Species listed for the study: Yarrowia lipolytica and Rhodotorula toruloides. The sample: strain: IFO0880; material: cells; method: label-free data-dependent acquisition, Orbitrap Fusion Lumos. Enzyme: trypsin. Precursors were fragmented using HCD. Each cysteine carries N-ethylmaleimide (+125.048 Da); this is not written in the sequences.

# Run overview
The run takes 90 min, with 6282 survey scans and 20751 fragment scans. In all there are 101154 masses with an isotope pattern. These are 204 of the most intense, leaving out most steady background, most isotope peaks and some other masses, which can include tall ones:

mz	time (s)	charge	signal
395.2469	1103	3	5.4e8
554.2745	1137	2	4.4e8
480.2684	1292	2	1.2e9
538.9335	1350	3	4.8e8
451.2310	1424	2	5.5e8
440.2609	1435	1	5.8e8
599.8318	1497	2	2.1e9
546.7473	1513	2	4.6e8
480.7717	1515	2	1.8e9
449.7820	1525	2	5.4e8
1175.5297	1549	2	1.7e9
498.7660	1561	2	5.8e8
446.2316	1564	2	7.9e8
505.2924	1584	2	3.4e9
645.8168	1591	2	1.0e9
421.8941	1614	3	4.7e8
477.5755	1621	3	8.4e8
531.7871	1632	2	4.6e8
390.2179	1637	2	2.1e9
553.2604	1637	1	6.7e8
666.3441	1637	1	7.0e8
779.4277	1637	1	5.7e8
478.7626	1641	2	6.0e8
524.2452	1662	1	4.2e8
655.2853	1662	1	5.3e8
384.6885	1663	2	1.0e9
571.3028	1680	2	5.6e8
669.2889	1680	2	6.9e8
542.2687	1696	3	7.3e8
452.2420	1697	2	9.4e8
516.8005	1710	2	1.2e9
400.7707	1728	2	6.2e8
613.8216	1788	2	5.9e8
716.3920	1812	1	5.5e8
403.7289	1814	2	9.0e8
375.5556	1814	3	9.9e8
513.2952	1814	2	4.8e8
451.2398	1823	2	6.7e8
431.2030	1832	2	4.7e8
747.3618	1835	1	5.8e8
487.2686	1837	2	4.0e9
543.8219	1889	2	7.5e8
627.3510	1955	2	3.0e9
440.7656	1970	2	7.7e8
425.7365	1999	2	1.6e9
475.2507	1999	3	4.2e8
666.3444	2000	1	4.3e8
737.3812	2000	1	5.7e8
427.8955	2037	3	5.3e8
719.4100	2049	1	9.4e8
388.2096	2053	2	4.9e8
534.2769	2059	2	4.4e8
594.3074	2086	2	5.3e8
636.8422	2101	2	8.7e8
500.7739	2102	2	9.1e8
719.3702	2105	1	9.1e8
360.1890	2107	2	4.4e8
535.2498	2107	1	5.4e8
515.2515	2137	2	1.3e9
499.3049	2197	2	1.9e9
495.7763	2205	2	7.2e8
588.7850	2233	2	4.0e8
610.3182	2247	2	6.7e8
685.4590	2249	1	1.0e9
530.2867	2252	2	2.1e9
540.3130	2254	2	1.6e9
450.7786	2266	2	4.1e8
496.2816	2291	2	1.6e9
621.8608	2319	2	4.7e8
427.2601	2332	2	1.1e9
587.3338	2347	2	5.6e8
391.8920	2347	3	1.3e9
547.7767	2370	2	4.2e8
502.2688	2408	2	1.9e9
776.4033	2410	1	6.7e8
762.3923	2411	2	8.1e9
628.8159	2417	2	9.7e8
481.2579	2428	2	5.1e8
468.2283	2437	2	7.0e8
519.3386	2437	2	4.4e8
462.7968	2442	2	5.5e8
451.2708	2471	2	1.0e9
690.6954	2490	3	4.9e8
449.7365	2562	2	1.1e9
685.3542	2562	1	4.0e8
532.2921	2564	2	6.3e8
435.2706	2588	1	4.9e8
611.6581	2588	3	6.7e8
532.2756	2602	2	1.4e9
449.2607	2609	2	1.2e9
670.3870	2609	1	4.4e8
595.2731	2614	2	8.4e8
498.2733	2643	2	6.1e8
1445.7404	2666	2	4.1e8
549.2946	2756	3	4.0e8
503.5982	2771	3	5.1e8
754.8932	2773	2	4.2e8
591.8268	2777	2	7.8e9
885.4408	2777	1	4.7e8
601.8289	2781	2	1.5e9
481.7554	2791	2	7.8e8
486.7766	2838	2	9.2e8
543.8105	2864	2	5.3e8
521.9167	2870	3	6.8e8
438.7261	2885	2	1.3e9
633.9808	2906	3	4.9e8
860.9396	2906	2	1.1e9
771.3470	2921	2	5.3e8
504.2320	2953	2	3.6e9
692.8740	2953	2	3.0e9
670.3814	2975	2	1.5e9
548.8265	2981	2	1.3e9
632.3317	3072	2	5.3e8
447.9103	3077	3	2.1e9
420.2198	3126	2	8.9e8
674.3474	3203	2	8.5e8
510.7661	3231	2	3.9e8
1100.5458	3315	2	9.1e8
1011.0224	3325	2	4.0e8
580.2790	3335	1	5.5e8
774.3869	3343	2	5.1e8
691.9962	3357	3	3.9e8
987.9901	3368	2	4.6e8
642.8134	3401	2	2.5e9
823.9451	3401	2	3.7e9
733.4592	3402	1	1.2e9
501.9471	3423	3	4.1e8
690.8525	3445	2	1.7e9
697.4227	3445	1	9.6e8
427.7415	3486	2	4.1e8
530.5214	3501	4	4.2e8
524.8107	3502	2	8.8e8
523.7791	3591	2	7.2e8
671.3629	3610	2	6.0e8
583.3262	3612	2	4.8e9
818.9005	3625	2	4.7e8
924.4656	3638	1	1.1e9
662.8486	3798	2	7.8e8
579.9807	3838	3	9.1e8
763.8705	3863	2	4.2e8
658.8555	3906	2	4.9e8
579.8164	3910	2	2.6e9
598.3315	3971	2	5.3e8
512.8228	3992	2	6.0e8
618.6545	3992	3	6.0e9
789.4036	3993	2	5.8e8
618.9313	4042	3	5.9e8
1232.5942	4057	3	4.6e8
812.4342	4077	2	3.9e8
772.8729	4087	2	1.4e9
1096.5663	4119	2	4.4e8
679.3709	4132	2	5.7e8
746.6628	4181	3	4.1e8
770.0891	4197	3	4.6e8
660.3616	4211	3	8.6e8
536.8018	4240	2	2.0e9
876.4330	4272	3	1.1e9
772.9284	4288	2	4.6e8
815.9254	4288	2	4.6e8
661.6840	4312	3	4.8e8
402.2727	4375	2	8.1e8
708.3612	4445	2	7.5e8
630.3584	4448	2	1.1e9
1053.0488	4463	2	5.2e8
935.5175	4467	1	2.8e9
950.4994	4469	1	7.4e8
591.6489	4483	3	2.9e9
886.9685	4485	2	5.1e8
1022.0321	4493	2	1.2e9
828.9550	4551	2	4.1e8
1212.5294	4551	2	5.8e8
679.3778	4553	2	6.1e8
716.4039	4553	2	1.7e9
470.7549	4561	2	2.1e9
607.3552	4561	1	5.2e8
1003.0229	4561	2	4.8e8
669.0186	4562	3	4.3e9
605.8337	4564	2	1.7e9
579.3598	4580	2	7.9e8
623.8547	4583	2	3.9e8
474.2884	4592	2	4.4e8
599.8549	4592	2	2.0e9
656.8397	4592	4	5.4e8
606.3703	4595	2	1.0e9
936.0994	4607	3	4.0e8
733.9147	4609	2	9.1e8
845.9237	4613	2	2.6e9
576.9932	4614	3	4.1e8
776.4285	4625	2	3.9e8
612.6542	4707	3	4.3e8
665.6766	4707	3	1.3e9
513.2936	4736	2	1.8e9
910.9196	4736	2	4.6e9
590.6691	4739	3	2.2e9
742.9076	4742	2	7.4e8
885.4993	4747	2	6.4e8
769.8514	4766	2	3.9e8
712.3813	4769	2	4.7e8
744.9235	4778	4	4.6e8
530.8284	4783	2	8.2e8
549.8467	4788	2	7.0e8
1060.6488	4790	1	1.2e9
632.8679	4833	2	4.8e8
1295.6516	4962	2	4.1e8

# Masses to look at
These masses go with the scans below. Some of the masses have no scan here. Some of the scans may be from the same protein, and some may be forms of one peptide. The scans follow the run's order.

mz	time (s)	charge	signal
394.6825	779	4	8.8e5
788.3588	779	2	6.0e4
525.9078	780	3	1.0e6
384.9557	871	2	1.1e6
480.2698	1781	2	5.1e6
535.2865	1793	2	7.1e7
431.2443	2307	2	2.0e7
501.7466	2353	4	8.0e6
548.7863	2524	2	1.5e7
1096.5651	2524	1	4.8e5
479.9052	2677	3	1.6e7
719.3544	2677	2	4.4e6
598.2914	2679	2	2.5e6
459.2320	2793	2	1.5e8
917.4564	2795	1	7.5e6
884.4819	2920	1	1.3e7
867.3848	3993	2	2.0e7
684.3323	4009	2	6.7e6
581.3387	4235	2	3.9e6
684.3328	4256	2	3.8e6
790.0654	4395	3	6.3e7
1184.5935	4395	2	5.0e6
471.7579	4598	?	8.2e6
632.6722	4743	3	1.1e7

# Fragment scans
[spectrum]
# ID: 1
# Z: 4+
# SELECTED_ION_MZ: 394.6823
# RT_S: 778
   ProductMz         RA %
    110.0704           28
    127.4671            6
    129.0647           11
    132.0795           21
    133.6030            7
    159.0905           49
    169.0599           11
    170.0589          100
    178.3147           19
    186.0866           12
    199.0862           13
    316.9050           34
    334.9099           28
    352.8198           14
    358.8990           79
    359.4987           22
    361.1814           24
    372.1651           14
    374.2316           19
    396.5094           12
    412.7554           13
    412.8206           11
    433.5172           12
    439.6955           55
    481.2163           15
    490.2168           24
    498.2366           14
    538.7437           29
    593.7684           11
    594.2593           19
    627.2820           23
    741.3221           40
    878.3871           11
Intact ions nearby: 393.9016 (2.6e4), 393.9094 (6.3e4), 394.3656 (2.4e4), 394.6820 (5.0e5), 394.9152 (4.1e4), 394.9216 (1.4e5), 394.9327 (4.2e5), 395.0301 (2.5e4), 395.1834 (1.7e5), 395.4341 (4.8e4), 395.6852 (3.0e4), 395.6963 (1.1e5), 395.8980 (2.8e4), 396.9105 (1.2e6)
Annotated peaks:
m/z 439.6955: y7²⁺
m/z 159.0905: imm. W
m/z 741.3221: y6
m/z 538.7437: y9²⁺
m/z 110.0704: imm. H
m/z 490.2168: y8²⁺
m/z 361.1814: y3
m/z 627.2820: y5
m/z 359.4987: y9³⁺
m/z 594.2593: y10-NH3²⁺
m/z 481.2163: y4-NH3
m/z 372.1651: b3
m/z 498.2366: y4
m/z 186.0866: internal GQ
m/z 878.3871: y7
m/z 593.7684: y10-H2O²⁺
Sequence: WGQQPTHNEHGER [0.98]
Protein: Proteophosphoglycan 5 (FGENESH: predicted gene_13.53, A0A0K3CNU8)

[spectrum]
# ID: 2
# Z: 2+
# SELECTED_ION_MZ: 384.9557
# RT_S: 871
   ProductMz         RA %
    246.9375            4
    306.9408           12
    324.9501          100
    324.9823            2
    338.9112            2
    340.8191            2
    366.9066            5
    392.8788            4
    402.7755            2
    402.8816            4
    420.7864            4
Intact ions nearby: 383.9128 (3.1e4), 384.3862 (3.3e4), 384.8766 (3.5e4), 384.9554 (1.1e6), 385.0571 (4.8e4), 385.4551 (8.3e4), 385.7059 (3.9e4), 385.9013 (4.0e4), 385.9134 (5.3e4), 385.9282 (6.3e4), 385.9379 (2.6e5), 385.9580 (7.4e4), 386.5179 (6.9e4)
Annotated peaks: none
Sequence: none found

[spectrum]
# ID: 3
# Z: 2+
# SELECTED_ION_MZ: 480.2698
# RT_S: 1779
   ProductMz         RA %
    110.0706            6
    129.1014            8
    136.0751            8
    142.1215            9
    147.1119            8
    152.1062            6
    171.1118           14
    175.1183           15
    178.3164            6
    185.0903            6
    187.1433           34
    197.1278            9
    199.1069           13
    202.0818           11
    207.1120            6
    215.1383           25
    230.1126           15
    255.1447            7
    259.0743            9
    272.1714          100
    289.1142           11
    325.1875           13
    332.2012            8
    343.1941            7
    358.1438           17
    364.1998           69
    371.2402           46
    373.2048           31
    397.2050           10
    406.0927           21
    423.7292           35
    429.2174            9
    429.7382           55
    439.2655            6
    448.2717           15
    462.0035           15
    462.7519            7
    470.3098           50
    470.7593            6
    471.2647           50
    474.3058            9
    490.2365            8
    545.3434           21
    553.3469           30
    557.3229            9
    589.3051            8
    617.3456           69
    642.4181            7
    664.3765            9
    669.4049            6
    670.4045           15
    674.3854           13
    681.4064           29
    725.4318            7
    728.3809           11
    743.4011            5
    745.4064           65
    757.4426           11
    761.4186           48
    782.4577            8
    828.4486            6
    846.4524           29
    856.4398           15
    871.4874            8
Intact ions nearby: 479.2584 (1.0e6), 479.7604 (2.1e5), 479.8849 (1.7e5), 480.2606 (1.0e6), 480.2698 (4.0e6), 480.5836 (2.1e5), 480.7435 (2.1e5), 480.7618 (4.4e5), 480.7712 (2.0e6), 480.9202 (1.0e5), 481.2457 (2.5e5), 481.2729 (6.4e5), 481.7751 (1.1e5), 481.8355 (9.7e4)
Annotated peaks:
m/z 272.1714: y2
m/z 617.3456: y5
m/z 745.4064: y6
m/z 470.3098: y4
m/z 471.2647: precursor-H2O²⁺
m/z 371.2402: y3
m/z 423.7292: y7²⁺
m/z 187.1433: a2
m/z 373.2048: y6²⁺
m/z 553.3469: y5-CH4SO
m/z 681.4064: y6-CH4SO
m/z 846.4524: y7
m/z 215.1383: b2
m/z 448.2717: precursor-CH4SO²⁺
m/z 230.1126: internal TQ
m/z 175.1183: y1
m/z 325.1875: b3-H2O
m/z 728.3809: y6-NH3
m/z 197.1278: b2-H2O
m/z 589.3051: b5
m/z 782.4577: y7-CH4SO
m/z 490.2365: b4
m/z 255.1447: y2-NH3
m/z 343.1941: b3
m/z 828.4486: y7-H2O
Sequence: LTQM(ox)VVPR [0.99]
Protein: V-type proton ATPase subunit C (FGENESH: predicted gene_1.754, A0A0K3C7S8)
Probably co-isolated: TPSEASIVR [z=2] - b2 199.1069, y4 474.3058, y5 545.3434, y6 674.3854, y7 761.4186

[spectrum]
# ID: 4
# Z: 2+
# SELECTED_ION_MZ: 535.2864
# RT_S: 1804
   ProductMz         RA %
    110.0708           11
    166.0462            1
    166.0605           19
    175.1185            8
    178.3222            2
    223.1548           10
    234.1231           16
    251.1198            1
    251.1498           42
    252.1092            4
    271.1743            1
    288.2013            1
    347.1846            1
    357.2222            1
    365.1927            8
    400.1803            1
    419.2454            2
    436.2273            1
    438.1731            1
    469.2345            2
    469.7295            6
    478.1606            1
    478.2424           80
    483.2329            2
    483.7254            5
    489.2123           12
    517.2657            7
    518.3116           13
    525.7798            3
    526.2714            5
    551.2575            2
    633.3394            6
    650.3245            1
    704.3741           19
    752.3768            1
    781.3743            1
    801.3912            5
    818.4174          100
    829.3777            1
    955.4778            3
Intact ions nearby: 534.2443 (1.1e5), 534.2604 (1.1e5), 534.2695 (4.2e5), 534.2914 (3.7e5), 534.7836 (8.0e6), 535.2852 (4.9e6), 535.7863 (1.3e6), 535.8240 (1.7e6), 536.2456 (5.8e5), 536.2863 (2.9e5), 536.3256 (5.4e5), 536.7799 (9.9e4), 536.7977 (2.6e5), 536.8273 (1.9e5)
Annotated peaks:
m/z 818.4174: y7
m/z 478.2424: y8²⁺
m/z 251.1498: b2
m/z 704.3741: y6
m/z 518.3116: y4
m/z 110.0708: imm. H
m/z 223.1548: a2
m/z 175.1185: y1
m/z 365.1927: b3
m/z 633.3394: y5
m/z 469.7295: y8-NH3²⁺
m/z 801.3912: y7-NH3
m/z 526.2714: precursor-NH3²⁺
m/z 252.1092: internal HN
m/z 955.4778: y8
m/z 525.7798: precursor-H2O²⁺
m/z 419.2454: y3
m/z 469.2345: y8-H2O²⁺
m/z 551.2575: b5
m/z 438.1731: internal HNAD
m/z 650.3245: b6
m/z 436.2273: b4
m/z 271.1743: y2-NH3
m/z 347.1846: b3-H2O
m/z 288.2013: y2
m/z 400.1803: internal NADV
Sequence: IHNADVMIR with an M+1 precursor [0.99]
Protein: Developmentally regulated GTP-binding protein 2 (Rt10032_c18g6076, A0A511KNW3)

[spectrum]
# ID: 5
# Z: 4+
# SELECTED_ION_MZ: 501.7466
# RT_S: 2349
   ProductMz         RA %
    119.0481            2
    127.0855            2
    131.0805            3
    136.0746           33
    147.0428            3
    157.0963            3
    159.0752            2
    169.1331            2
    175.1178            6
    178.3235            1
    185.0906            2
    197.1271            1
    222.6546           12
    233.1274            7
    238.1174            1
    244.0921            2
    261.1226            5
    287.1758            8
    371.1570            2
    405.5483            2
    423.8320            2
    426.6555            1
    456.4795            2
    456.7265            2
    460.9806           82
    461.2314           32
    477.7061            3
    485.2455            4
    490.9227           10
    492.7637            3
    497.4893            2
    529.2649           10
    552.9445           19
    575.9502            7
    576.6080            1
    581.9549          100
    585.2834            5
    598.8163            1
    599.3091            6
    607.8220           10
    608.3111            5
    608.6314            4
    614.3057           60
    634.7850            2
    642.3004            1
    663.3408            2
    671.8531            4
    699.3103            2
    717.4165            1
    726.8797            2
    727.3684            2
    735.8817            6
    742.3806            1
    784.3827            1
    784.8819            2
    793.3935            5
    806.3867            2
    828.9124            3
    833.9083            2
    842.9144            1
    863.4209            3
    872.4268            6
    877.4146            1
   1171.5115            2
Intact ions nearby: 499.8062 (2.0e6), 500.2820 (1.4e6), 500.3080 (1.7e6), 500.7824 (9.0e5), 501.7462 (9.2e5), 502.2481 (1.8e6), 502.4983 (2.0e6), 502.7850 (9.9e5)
Annotated peaks:
m/z 581.9549: y14³⁺
m/z 460.9806: y15⁴⁺
m/z 614.3057: y15³⁺
m/z 136.0746: imm. Y
m/z 461.2314: y15⁴⁺+i
m/z 552.9445: y13³⁺
m/z 222.6546: y3²⁺
m/z 607.8220: y9²⁺
m/z 529.2649: y12³⁺
m/z 490.9227: y11³⁺
m/z 287.1758: y4²⁺
m/z 233.1274: a2
m/z 599.3091: y9-NH3²⁺
m/z 872.4268: y14²⁺
m/z 175.1178: y1
m/z 735.8817: y11²⁺
m/z 793.3935: y12²⁺
m/z 261.1226: b2
m/z 671.8531: y10²⁺
m/z 828.9124: y13²⁺
m/z 157.0963: internal PS-CO
m/z 863.4209: y14-H2O²⁺
m/z 131.0805: internal SA-CO
m/z 727.3684: y11-NH3²⁺
m/z 784.8819: y12-NH3²⁺
m/z 497.4893: precursor-NH3⁴⁺
m/z 185.0906: internal PS
m/z 159.0752: internal SA
m/z 371.1570: internal PSAD
m/z 663.3408: y10-NH3²⁺
m/z 405.5483: y9³⁺
m/z 244.0921: internal DQ
m/z 726.8797: y11-H2O²⁺
m/z 598.8163: y9-H2O²⁺
m/z 642.3004: internal PSRWD
m/z 784.3827: y12-H2O²⁺
Sequence: YPSADQQPSRWDELRR [0.99]
Protein: Uncharacterized protein (FGENESH: predicted gene_1.249, A0A0K3C6B4)

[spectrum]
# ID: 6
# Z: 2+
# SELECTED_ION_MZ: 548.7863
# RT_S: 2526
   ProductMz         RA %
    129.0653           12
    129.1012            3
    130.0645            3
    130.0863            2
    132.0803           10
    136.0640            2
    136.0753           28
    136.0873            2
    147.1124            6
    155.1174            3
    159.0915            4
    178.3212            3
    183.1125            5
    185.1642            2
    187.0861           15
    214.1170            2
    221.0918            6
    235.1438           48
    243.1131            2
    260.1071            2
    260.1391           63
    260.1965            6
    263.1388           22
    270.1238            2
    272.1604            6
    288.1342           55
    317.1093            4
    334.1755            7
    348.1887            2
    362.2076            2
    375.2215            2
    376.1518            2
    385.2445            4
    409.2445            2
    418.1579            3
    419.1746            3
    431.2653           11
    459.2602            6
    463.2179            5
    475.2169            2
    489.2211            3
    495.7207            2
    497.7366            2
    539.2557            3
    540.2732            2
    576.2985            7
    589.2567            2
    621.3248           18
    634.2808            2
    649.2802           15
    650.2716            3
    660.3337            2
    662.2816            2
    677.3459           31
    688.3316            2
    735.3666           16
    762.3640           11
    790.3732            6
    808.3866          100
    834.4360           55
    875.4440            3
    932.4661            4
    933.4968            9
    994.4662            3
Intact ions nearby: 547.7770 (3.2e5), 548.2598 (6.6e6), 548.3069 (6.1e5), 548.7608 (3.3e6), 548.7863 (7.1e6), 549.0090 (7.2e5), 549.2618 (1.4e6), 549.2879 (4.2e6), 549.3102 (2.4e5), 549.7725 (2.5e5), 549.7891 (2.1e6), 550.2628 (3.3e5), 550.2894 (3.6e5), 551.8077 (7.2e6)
Annotated peaks:
m/z 834.4360: y7
m/z 235.1438: a2
m/z 136.0753: imm. Y
m/z 263.1388: b2
m/z 621.3248: y5
m/z 735.3666: y6
m/z 933.4968: y8
m/z 147.1124: y1
m/z 129.1012: y1-H2O
m/z 362.2076: b3
m/z 376.1518: internal PDY
m/z 688.3316: b6
m/z 130.0863: y1-NH3
m/z 475.2169: internal PDYV
m/z 409.2445: y3
m/z 540.2732: precursor-NH3²⁺
m/z 660.3337: a6
Sequence: YVVNPDYVK [0.99]
Protein: homocitrate synthase (AAT19DRAFT_14856, A0A2T0A909)

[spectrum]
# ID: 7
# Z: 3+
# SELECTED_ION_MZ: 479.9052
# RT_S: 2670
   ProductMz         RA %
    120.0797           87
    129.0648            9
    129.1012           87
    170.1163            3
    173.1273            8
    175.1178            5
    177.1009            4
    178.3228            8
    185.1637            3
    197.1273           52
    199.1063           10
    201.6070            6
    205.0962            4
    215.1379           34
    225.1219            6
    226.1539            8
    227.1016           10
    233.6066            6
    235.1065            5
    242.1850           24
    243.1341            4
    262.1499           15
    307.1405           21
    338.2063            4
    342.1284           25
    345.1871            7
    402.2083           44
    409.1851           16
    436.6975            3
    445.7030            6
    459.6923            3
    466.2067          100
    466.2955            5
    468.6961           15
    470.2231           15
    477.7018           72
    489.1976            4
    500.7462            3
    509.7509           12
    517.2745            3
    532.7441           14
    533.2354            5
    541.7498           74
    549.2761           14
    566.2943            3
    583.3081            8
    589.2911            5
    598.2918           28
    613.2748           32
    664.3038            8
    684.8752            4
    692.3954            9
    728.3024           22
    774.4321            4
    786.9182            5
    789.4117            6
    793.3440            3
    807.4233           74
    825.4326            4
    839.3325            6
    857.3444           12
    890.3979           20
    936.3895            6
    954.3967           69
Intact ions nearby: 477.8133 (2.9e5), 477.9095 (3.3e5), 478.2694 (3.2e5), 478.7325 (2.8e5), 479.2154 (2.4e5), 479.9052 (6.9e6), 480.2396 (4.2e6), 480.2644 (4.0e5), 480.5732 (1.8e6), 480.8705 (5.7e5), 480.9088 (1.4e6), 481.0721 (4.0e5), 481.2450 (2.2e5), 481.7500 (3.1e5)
Annotated peaks:
m/z 466.2067: y4
m/z 120.0797: imm. F
m/z 807.4233: b7-H2O
m/z 541.7498: y9²⁺
m/z 477.7018: y8²⁺
m/z 954.3967: y8
m/z 402.2083: y4-CH4SO
m/z 215.1379: a2
m/z 613.2748: y5
m/z 598.2918: y10²⁺
m/z 342.1284: internal PED
m/z 242.1850: internal LK
m/z 728.3024: y6
m/z 307.1405: y5²⁺
m/z 890.3979: y8-CH4SO
m/z 409.1851: y3
m/z 470.2231: internal KPED
m/z 262.1499: y2
m/z 468.6961: y8-H2O²⁺
m/z 549.2761: y5-CH4SO
m/z 532.7441: y9-H2O²⁺
m/z 857.3444: y7
m/z 509.7509: y9-CH4SO²⁺
m/z 227.1016: internal PE
m/z 199.1063: internal PE-CO
m/z 692.3954: b6-H2O
m/z 226.1539: internal KP
m/z 664.3038: y6-CH4SO
m/z 345.1871: y3-CH4SO
m/z 936.3895: y8-H2O
m/z 201.6070: y4-CH4SO²⁺
m/z 445.7030: y8-CH4SO²⁺
m/z 839.3325: y7-H2O
m/z 225.1219: b2-H2O
m/z 233.6066: y4²⁺
m/z 589.2911: y10-H2O²⁺
m/z 175.1178: y1
m/z 533.2354: y9-NH3²⁺
m/z 825.4326: b7
m/z 338.2063: b3-H2O
m/z 205.0962: y3²⁺
m/z 243.1341: b2
m/z 489.1976: internal PEDF
m/z 793.3440: y7-CH4SO
m/z 566.2943: y10-CH4SO²⁺
Sequence: EILKPEDFGM(ox)SR [0.99]
Protein: homocitrate synthase (AAT19DRAFT_14856, A0A2T0A909)

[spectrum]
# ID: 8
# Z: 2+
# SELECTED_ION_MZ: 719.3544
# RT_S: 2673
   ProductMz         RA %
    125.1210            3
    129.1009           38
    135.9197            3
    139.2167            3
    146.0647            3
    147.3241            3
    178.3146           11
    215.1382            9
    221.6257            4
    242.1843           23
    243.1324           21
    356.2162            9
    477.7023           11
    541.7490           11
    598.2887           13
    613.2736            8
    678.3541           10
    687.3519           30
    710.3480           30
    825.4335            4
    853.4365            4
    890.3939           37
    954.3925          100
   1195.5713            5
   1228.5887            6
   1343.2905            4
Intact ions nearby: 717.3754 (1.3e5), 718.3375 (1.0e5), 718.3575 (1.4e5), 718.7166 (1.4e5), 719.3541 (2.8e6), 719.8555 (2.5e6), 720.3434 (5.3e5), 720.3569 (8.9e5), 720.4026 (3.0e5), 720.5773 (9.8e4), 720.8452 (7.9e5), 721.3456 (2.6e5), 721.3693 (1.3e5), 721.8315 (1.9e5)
The same neutral mass as scan 7, at another charge and at about the same time. Shared peaks include scan 7's b2, b7, y5, y8, y8²⁺, y9²⁺ and y10²⁺.
Annotated peaks:
m/z 954.3925: y8
m/z 890.3939: y8-CH4SO
m/z 687.3519: precursor-CH4SO²⁺
m/z 710.3480: precursor-H2O²⁺
m/z 242.1843: internal LK
m/z 243.1324: b2
m/z 598.2887: y10²⁺
m/z 541.7490: y9²⁺
m/z 477.7023: y8²⁺
m/z 215.1382: a2
m/z 356.2162: b3
m/z 613.2736: y5
m/z 1195.5713: y10
m/z 825.4335: b7
Sequence: EILKPEDFGM(ox)SR [0.85] or none of these [0.15]
Protein: homocitrate synthase (AAT19DRAFT_14856, A0A2T0A909)

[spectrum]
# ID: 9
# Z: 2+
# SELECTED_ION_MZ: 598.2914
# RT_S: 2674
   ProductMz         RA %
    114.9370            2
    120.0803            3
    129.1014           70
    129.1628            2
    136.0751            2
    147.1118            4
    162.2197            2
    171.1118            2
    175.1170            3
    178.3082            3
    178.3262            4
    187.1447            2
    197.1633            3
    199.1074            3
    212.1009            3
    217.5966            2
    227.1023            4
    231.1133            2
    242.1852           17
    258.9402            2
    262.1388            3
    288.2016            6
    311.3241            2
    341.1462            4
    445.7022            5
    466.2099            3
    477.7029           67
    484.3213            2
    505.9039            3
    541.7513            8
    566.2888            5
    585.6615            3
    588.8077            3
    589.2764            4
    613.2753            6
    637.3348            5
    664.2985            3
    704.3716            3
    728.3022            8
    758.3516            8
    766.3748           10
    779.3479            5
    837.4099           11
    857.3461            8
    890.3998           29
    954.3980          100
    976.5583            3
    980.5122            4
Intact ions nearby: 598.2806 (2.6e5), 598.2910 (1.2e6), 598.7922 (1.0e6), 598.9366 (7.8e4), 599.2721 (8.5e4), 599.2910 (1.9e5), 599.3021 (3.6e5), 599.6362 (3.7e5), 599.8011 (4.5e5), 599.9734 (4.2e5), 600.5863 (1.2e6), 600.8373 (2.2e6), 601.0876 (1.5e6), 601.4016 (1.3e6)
Against scan 7, the neutral mass is about 242.13 Da lighter. The peaks in common include that scan's y1, y4, y5, y6, y7, y8, y8²⁺ and y9²⁺.
Annotated peaks:
m/z 954.3980: y8
m/z 477.7029: y8²⁺
m/z 890.3998: y8-CH4SO
m/z 242.1852: b2
m/z 728.3022: y6
m/z 541.7513: y9²⁺
m/z 857.3461: y7
m/z 613.2753: y5
m/z 566.2888: precursor-CH4SO²⁺
m/z 445.7022: y8-CH4SO²⁺
m/z 227.1023: internal PE
m/z 120.0803: imm. F
m/z 199.1074: internal PE-CO
m/z 466.2099: y4
m/z 175.1170: y1
Sequence: LKPEDFGM(ox)SR [0.99]
Protein: homocitrate synthase (AAT19DRAFT_14856, A0A2T0A909)

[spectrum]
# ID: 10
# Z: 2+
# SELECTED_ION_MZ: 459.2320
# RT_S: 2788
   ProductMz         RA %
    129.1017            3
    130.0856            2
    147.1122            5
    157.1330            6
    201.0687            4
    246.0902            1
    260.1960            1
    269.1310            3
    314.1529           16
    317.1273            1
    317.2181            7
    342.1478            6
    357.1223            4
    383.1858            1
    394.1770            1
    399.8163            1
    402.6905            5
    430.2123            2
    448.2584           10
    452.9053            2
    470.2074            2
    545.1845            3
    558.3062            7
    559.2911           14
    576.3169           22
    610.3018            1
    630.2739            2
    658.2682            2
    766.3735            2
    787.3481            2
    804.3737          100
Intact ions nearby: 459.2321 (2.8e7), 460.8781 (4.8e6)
Annotated peaks:
m/z 804.3737: y6
m/z 576.3169: y5
m/z 314.1529: a2
m/z 559.2911: y5-NH3
m/z 448.2584: y4
m/z 317.2181: y3
m/z 342.1478: b2
m/z 147.1122: y1
m/z 402.6905: y6²⁺
m/z 357.1223: internal CQ
m/z 545.1845: internal CQMG
m/z 129.1017: y1-H2O
m/z 658.2682: b5
m/z 130.0856: y1-NH3
m/z 787.3481: y6-NH3
m/z 630.2739: a5
m/z 430.2123: internal QMGL
m/z 470.2074: b3
m/z 394.1770: y6-NH3²⁺
m/z 260.1960: y2
m/z 317.1273: internal QMG
Sequence: ICQMGLK [0.99]
Protein: homocitrate synthase (AAT19DRAFT_14856, A0A2T0A909)

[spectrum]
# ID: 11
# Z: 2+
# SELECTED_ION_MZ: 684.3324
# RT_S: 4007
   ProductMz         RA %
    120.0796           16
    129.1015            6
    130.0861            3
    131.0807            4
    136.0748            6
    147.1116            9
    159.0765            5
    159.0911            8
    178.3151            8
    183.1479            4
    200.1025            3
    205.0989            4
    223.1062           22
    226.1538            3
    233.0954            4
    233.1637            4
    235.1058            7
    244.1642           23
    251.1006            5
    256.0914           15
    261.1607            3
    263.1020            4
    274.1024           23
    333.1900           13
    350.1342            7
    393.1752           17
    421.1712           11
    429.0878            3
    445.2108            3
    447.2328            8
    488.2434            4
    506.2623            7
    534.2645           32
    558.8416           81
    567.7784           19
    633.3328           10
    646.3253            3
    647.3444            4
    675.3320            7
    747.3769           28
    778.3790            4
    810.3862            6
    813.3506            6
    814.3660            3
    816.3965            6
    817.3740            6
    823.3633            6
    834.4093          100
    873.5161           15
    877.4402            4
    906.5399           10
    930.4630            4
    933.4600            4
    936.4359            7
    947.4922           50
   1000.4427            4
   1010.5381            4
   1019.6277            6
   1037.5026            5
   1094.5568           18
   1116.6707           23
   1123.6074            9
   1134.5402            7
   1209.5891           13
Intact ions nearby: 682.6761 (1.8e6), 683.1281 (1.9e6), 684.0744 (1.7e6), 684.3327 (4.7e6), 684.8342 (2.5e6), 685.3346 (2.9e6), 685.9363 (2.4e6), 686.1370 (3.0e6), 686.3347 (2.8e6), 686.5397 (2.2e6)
Annotated peaks:
m/z 834.4093: b8
m/z 947.4922: y8
m/z 534.2645: b5
m/z 747.3769: y6
m/z 274.1024: b3
m/z 1094.5568: y9
m/z 393.1752: a4
m/z 120.0796: imm. F
m/z 256.0914: b3-H2O
m/z 333.1900: y2
m/z 1209.5891: y10
m/z 421.1712: b4
m/z 633.3328: y5
m/z 147.1116: y1
m/z 159.0911: imm. W
m/z 447.2328: y3
m/z 235.1058: internal DF-CO
m/z 675.3320: precursor-H2O²⁺
m/z 506.2623: a5
m/z 350.1342: internal SDF
m/z 816.3965: b8-H2O
m/z 129.1015: y1-H2O
m/z 817.3740: b8-NH3
m/z 159.0765: b2
m/z 131.0807: a2
m/z 930.4630: y8-NH3
m/z 233.1637: internal FL-CO
m/z 263.1020: internal DF
m/z 130.0861: y1-NH3
m/z 261.1607: internal FL
Sequence: ASDFLSNVSNWK [0.99]
Protein: homocitrate synthase (AAT19DRAFT_14856, A0A2T0A909)

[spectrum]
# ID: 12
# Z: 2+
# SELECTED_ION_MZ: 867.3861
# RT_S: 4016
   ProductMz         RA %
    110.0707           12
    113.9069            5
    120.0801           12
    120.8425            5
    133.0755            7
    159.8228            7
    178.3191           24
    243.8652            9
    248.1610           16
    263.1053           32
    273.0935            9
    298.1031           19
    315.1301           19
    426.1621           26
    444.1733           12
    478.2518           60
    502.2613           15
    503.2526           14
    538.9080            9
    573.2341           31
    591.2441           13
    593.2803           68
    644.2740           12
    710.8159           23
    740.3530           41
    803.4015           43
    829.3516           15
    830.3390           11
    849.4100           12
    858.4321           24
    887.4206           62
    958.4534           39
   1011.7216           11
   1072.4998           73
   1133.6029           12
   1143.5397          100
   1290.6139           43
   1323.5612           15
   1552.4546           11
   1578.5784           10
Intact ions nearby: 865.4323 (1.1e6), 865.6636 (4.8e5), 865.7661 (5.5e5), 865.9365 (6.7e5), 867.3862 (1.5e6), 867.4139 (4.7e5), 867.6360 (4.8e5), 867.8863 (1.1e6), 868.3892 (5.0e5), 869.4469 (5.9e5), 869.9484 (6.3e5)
Annotated peaks:
m/z 1143.5397: y10
m/z 1072.4998: y9
m/z 593.2803: y5
m/z 887.4206: y7
m/z 478.2518: y4
m/z 1290.6139: y11
m/z 740.3530: y6
m/z 958.4534: y8
m/z 263.1053: internal FD
m/z 573.2341: b5-H2O
m/z 426.1621: b4-H2O
m/z 315.1301: internal GEQ
m/z 298.1031: b3-H2O
m/z 248.1610: y2
m/z 829.3516: b8-H2O
m/z 591.2441: b5
m/z 444.1733: b4
m/z 120.0801: imm. F
m/z 644.2740: b6-H2O
m/z 830.3390: b8-NH3
Sequence: EGEQFANAFFDTETK [0.99]
Protein: homocitrate synthase (AAT19DRAFT_14856, A0A2T0A909)

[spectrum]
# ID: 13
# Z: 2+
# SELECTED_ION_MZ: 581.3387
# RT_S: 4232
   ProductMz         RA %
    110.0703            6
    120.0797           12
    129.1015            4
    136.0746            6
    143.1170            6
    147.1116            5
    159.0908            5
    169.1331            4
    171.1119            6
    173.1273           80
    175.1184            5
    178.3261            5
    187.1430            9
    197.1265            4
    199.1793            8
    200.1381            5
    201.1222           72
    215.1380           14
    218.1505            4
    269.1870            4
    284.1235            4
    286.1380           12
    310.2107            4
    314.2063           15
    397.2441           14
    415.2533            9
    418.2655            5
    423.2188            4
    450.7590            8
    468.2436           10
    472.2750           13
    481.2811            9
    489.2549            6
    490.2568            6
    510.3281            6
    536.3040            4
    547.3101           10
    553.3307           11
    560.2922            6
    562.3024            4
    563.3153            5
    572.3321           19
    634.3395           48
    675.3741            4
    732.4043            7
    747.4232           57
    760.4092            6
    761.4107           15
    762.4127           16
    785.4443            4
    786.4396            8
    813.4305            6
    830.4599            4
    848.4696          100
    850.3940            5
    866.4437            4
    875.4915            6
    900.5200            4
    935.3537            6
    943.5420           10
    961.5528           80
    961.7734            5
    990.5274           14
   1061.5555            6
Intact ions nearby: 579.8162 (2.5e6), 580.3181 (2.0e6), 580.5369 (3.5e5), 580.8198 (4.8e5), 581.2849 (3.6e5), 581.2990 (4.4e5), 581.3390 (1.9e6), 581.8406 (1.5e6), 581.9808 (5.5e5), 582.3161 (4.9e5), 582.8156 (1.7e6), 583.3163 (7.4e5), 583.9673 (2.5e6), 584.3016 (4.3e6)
Annotated peaks:
m/z 848.4696: y8
m/z 961.5528: y9
m/z 173.1273: a2
m/z 201.1222: b2
m/z 747.4232: y7
m/z 634.3395: y6
m/z 572.3321: precursor-H2O²⁺
m/z 314.2063: b3
m/z 215.1380: internal LT
m/z 397.2441: b4-H2O
m/z 472.2750: y9-H2O²⁺
m/z 943.5420: y9-H2O
m/z 547.3101: y5
m/z 415.2533: b4
m/z 481.2811: y9²⁺
m/z 187.1430: internal LT-CO
m/z 813.4305: b8-H2O
m/z 510.3281: b5-H2O
m/z 200.1381: y2-H2O
m/z 147.1116: y1
m/z 418.2655: y4
m/z 830.4599: y8-H2O
m/z 218.1505: y2
m/z 129.1015: y1-H2O
m/z 197.1265: internal LT-H2O
Sequence: SLLTLSESLAK [0.99]
Protein: V-type proton ATPase subunit C (FGENESH: predicted gene_1.754, A0A0K3C7S8)

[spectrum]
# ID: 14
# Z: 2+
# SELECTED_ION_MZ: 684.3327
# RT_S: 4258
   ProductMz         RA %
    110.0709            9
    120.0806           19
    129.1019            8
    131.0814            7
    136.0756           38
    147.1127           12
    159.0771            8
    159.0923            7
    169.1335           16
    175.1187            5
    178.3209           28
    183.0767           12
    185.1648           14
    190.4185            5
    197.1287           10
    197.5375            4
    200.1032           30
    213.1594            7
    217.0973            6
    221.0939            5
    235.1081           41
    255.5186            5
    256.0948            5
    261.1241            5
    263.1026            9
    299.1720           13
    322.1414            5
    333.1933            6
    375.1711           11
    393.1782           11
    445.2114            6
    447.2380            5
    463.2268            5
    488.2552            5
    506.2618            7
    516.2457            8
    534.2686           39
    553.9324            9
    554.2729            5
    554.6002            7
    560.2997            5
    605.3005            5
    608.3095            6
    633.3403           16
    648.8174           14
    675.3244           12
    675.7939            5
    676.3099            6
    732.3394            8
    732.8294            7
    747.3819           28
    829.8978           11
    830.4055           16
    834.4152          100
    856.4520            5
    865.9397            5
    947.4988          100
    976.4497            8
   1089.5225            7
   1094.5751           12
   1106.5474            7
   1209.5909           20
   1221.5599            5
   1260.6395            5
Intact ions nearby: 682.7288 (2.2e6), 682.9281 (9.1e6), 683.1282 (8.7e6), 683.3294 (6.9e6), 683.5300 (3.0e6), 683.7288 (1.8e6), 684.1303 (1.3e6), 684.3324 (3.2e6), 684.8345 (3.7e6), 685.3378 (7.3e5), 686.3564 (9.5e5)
Same precursor as scan 11, but 4 min later. Shared peaks include that scan's y1, y2, y3, y5, y6, y8, y9 and y10.
Annotated peaks:
m/z 947.4988: y8
m/z 235.1081: internal DF-CO
m/z 534.2686: y4
m/z 747.3819: y6
m/z 1209.5909: y10
m/z 120.0806: imm. F
m/z 633.3403: y5
m/z 648.8174: y11²⁺
m/z 1094.5751: y9
m/z 147.1127: y1
m/z 675.3244: precursor-H2O²⁺
m/z 263.1026: internal DF
m/z 129.1019: y1-H2O
m/z 516.2457: b5-H2O
m/z 159.0771: b2
m/z 131.0814: a2
m/z 159.0923: imm. W
m/z 333.1933: y2
m/z 447.2380: y3
m/z 605.3005: y10²⁺
m/z 1221.5599: b11
m/z 256.0948: b3-H2O
Sequence: ASDFLSNVSNWK [0.99]
Protein: homocitrate synthase (AAT19DRAFT_14856, A0A2T0A909)

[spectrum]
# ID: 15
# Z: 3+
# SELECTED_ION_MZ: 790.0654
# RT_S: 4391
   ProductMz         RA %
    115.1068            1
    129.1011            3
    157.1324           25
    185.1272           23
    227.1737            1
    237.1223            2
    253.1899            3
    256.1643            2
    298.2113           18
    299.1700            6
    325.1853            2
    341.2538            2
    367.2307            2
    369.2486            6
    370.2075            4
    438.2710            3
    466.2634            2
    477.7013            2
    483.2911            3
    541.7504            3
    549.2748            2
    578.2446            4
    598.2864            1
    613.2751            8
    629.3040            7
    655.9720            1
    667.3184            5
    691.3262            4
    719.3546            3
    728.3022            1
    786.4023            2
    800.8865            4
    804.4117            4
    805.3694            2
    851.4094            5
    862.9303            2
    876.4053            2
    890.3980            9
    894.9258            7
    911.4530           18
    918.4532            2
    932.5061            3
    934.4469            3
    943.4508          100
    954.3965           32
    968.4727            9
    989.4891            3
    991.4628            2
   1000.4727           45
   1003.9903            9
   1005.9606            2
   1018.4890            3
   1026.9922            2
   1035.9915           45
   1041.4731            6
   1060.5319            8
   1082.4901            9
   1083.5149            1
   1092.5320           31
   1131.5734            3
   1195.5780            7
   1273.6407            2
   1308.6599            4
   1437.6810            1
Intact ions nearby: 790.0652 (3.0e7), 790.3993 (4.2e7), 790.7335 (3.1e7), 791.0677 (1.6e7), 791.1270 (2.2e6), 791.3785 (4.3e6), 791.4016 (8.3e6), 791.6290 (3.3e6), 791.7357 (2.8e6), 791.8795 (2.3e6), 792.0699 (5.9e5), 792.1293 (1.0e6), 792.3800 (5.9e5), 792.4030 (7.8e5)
Against scan 8, this peptide measures about 930.48 Da heavier. The peaks in common include that scan's y5, y8, y8²⁺, y9²⁺, y10 and y10²⁺.
Annotated peaks:
m/z 943.4508: y16²⁺
m/z 1000.4727: y17²⁺
m/z 1035.9915: y18²⁺
m/z 954.3965: y8
m/z 1092.5320: y19²⁺
m/z 157.1324: a2
m/z 185.1272: b2
m/z 298.2113: b3
m/z 911.4530: y16-CH4SO²⁺
m/z 1082.4901: y9
m/z 890.3980: y8-CH4SO
m/z 968.4727: y17-CH4SO²⁺
m/z 1003.9903: y18-CH4SO²⁺
m/z 1060.5319: b10
m/z 613.2751: y5
m/z 1195.5780: y10
m/z 894.9258: y15²⁺
m/z 299.1700: internal LAN
m/z 369.2486: b4
m/z 851.4094: y14²⁺
m/z 800.8865: y13²⁺
m/z 578.2446: internal PSTYE
m/z 691.3262: internal PSTYEI
m/z 1308.6599: y11
m/z 934.4469: y16-H2O²⁺
m/z 483.2911: b5
m/z 719.3546: y12²⁺
m/z 1018.4890: y9-CH4SO
m/z 541.7504: y9²⁺
m/z 1131.5734: y10-CH4SO
m/z 549.2748: y5-CH4SO
m/z 991.4628: y17-H2O²⁺
m/z 341.2538: a4
m/z 477.7013: y8²⁺
m/z 862.9303: y15-CH4SO²⁺
m/z 466.2634: b5-NH3
m/z 1026.9922: y18-H2O²⁺
m/z 227.1737: internal IL
m/z 728.3022: y6
m/z 598.2864: y10²⁺
Sequence: AILANPSTYEILKPEDFGM(ox)SR [0.99]
Protein: homocitrate synthase (AAT19DRAFT_14856, A0A2T0A909)

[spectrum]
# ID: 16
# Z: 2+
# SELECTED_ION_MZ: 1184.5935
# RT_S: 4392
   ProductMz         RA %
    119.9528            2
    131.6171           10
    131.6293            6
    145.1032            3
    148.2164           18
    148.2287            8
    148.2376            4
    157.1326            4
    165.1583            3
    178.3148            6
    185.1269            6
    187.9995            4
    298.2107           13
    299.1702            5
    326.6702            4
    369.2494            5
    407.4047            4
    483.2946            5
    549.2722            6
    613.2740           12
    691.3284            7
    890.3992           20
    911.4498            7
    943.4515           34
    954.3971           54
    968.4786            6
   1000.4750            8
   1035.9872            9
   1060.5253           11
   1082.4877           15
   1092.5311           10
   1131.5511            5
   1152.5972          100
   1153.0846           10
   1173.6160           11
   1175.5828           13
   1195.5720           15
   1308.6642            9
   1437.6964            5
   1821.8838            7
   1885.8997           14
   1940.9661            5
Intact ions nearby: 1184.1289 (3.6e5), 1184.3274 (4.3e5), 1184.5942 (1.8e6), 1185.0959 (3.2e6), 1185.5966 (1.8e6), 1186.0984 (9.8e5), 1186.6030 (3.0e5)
Same neutral mass as scan 15, at another charge and at about the same time. The peaks in common include that scan's y8, y9, y10, y11, y16²⁺, y17²⁺, y18²⁺ and y19²⁺.
Annotated peaks:
m/z 1152.5972: precursor-CH4SO²⁺
m/z 954.3971: y8
m/z 943.4515: y16²⁺
m/z 890.3992: y8-CH4SO
m/z 1195.5720: y10
m/z 1082.4877: y9
m/z 1885.8997: y16
m/z 298.2107: b3
m/z 1175.5828: precursor-H2O²⁺
m/z 613.2740: y5
m/z 1173.6160: b11
m/z 1060.5253: b10
m/z 1092.5311: y19²⁺
m/z 1308.6642: y11
m/z 1035.9872: y18²⁺
m/z 1000.4750: y17²⁺
m/z 1821.8838: y16-CH4SO
m/z 911.4498: y16-CH4SO²⁺
m/z 691.3284: internal PSTYEI
m/z 549.2722: y5-CH4SO
m/z 185.1269: b2
m/z 968.4786: y17-CH4SO²⁺
m/z 483.2946: b5
m/z 369.2494: b4
m/z 299.1702: internal LAN
m/z 1437.6964: y12
m/z 157.1326: a2
Sequence: AILANPSTYEILKPEDFGM(ox)SR [0.99]
Protein: homocitrate synthase (AAT19DRAFT_14856, A0A2T0A909)

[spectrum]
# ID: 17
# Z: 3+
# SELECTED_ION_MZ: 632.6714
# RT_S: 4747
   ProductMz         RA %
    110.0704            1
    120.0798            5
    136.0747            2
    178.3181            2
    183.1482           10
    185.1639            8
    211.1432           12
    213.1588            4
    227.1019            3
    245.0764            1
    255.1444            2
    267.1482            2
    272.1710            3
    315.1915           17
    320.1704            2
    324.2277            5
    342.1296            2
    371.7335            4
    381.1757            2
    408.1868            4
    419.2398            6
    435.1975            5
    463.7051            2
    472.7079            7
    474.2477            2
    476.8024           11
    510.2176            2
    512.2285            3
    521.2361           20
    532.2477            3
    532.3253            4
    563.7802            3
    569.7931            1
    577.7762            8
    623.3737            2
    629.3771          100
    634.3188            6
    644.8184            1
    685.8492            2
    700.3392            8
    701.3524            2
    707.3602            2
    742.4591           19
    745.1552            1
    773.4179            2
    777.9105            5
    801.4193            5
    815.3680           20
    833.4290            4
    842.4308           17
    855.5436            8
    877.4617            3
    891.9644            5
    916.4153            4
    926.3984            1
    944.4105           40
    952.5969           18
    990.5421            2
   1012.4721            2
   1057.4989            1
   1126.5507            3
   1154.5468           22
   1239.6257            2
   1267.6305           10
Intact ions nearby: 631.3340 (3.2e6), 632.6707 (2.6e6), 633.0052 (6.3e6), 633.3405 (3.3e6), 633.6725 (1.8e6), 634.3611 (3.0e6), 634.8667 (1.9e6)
Annotated peaks:
m/z 629.3771: y5
m/z 944.4105: b8
m/z 1154.5468: b10
m/z 521.2361: b9²⁺
m/z 815.3680: b7
m/z 742.4591: y6
m/z 952.5969: y8
m/z 315.1915: y5²⁺
m/z 211.1432: internal PL
m/z 476.8024: y8²⁺
m/z 183.1482: internal PL-CO
m/z 1267.6305: b11
m/z 855.5436: y7
m/z 577.7762: b10²⁺
m/z 700.3392: b6
m/z 472.7079: b8²⁺
m/z 419.2398: y3
m/z 634.3188: b11²⁺
m/z 435.1975: b3
m/z 324.2277: internal PLL
m/z 120.0798: imm. F
m/z 371.7335: y6²⁺
m/z 532.3253: y4
m/z 916.4153: a8
m/z 408.1868: b7²⁺
m/z 1126.5507: a10
m/z 272.1710: y2
m/z 512.2285: b9-H2O²⁺
m/z 227.1019: internal EP
m/z 532.2477: b4
m/z 342.1296: internal DEP
m/z 136.0747: imm. Y
m/z 320.1704: b2
m/z 255.1444: y2-NH3
m/z 381.1757: internal DPPA
m/z 463.7051: b8-H2O²⁺
m/z 510.2176: internal PPADE
m/z 245.0764: internal DE
m/z 926.3984: b8-H2O
Sequence: YRDPPADEPLLPLFPR [0.99]
Protein: Proteophosphoglycan 5 (FGENESH: predicted gene_13.53, A0A0K3CNU8)

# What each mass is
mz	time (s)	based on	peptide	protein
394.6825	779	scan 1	WGQQPTHNEHGER	Proteophosphoglycan 5 (A0A0K3CNU8)
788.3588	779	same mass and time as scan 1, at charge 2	WGQQPTHNEHGER	Proteophosphoglycan 5 (A0A0K3CNU8)
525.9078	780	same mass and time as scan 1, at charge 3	WGQQPTHNEHGER	Proteophosphoglycan 5 (A0A0K3CNU8)
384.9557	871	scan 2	no label	-
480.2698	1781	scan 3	LTQM(ox)VVPR	V-type proton ATPase subunit C (A0A0K3C7S8)
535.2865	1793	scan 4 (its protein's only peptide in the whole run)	IHNADVMIR with an M+1 precursor	Developmentally regulated GTP-binding protein 2 (A0A511KNW3) (rests on one peptide)
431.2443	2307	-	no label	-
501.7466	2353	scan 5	YPSADQQPSRWDELRR	Uncharacterized protein (A0A0K3C6B4)
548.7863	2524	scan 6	YVVNPDYVK	homocitrate synthase (A0A2T0A909)
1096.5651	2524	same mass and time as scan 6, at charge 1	YVVNPDYVK	homocitrate synthase (A0A2T0A909)
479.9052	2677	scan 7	EILKPEDFGM(ox)SR	homocitrate synthase (A0A2T0A909)
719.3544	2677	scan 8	EILKPEDFGM(ox)SR	homocitrate synthase (A0A2T0A909)
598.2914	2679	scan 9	LKPEDFGM(ox)SR	homocitrate synthase (A0A2T0A909)
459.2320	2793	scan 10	ICQMGLK	homocitrate synthase (A0A2T0A909)
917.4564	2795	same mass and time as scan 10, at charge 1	ICQMGLK	homocitrate synthase (A0A2T0A909)
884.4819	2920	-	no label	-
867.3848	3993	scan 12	EGEQFANAFFDTETK	homocitrate synthase (A0A2T0A909)
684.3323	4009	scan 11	ASDFLSNVSNWK	homocitrate synthase (A0A2T0A909)
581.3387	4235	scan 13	SLLTLSESLAK	V-type proton ATPase subunit C (A0A0K3C7S8)
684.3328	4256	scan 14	ASDFLSNVSNWK	homocitrate synthase (A0A2T0A909)
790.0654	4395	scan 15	AILANPSTYEILKPEDFGM(ox)SR	homocitrate synthase (A0A2T0A909)
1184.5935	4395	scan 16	AILANPSTYEILKPEDFGM(ox)SR	homocitrate synthase (A0A2T0A909)
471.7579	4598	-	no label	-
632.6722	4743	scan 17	YRDPPADEPLLPLFPR	Proteophosphoglycan 5 (A0A0K3CNU8)

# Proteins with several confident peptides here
- Scans 1 and 17: 2 peptides of Proteophosphoglycan 5 (FGENESH: predicted gene_13.53, A0A0K3CNU8). These scans cover residues 20-35 and 93-105 of its 601 residues.
- Scans 3 and 13: 2 peptides of V-type proton ATPase subunit C (FGENESH: predicted gene_1.754, A0A0K3C7S8). These scans cover residues 98-108 and 286-293 of its 470 residues.
- Scans 6, 7, 8, 9, 10, 11, 12, 14, 15 and 16: 7 peptides of homocitrate synthase (AAT19DRAFT_14856, A0A2T0A909). These scans cover residues 57-68, 76-90, 123-129, 303-311 and 356-376 of its 479 residues.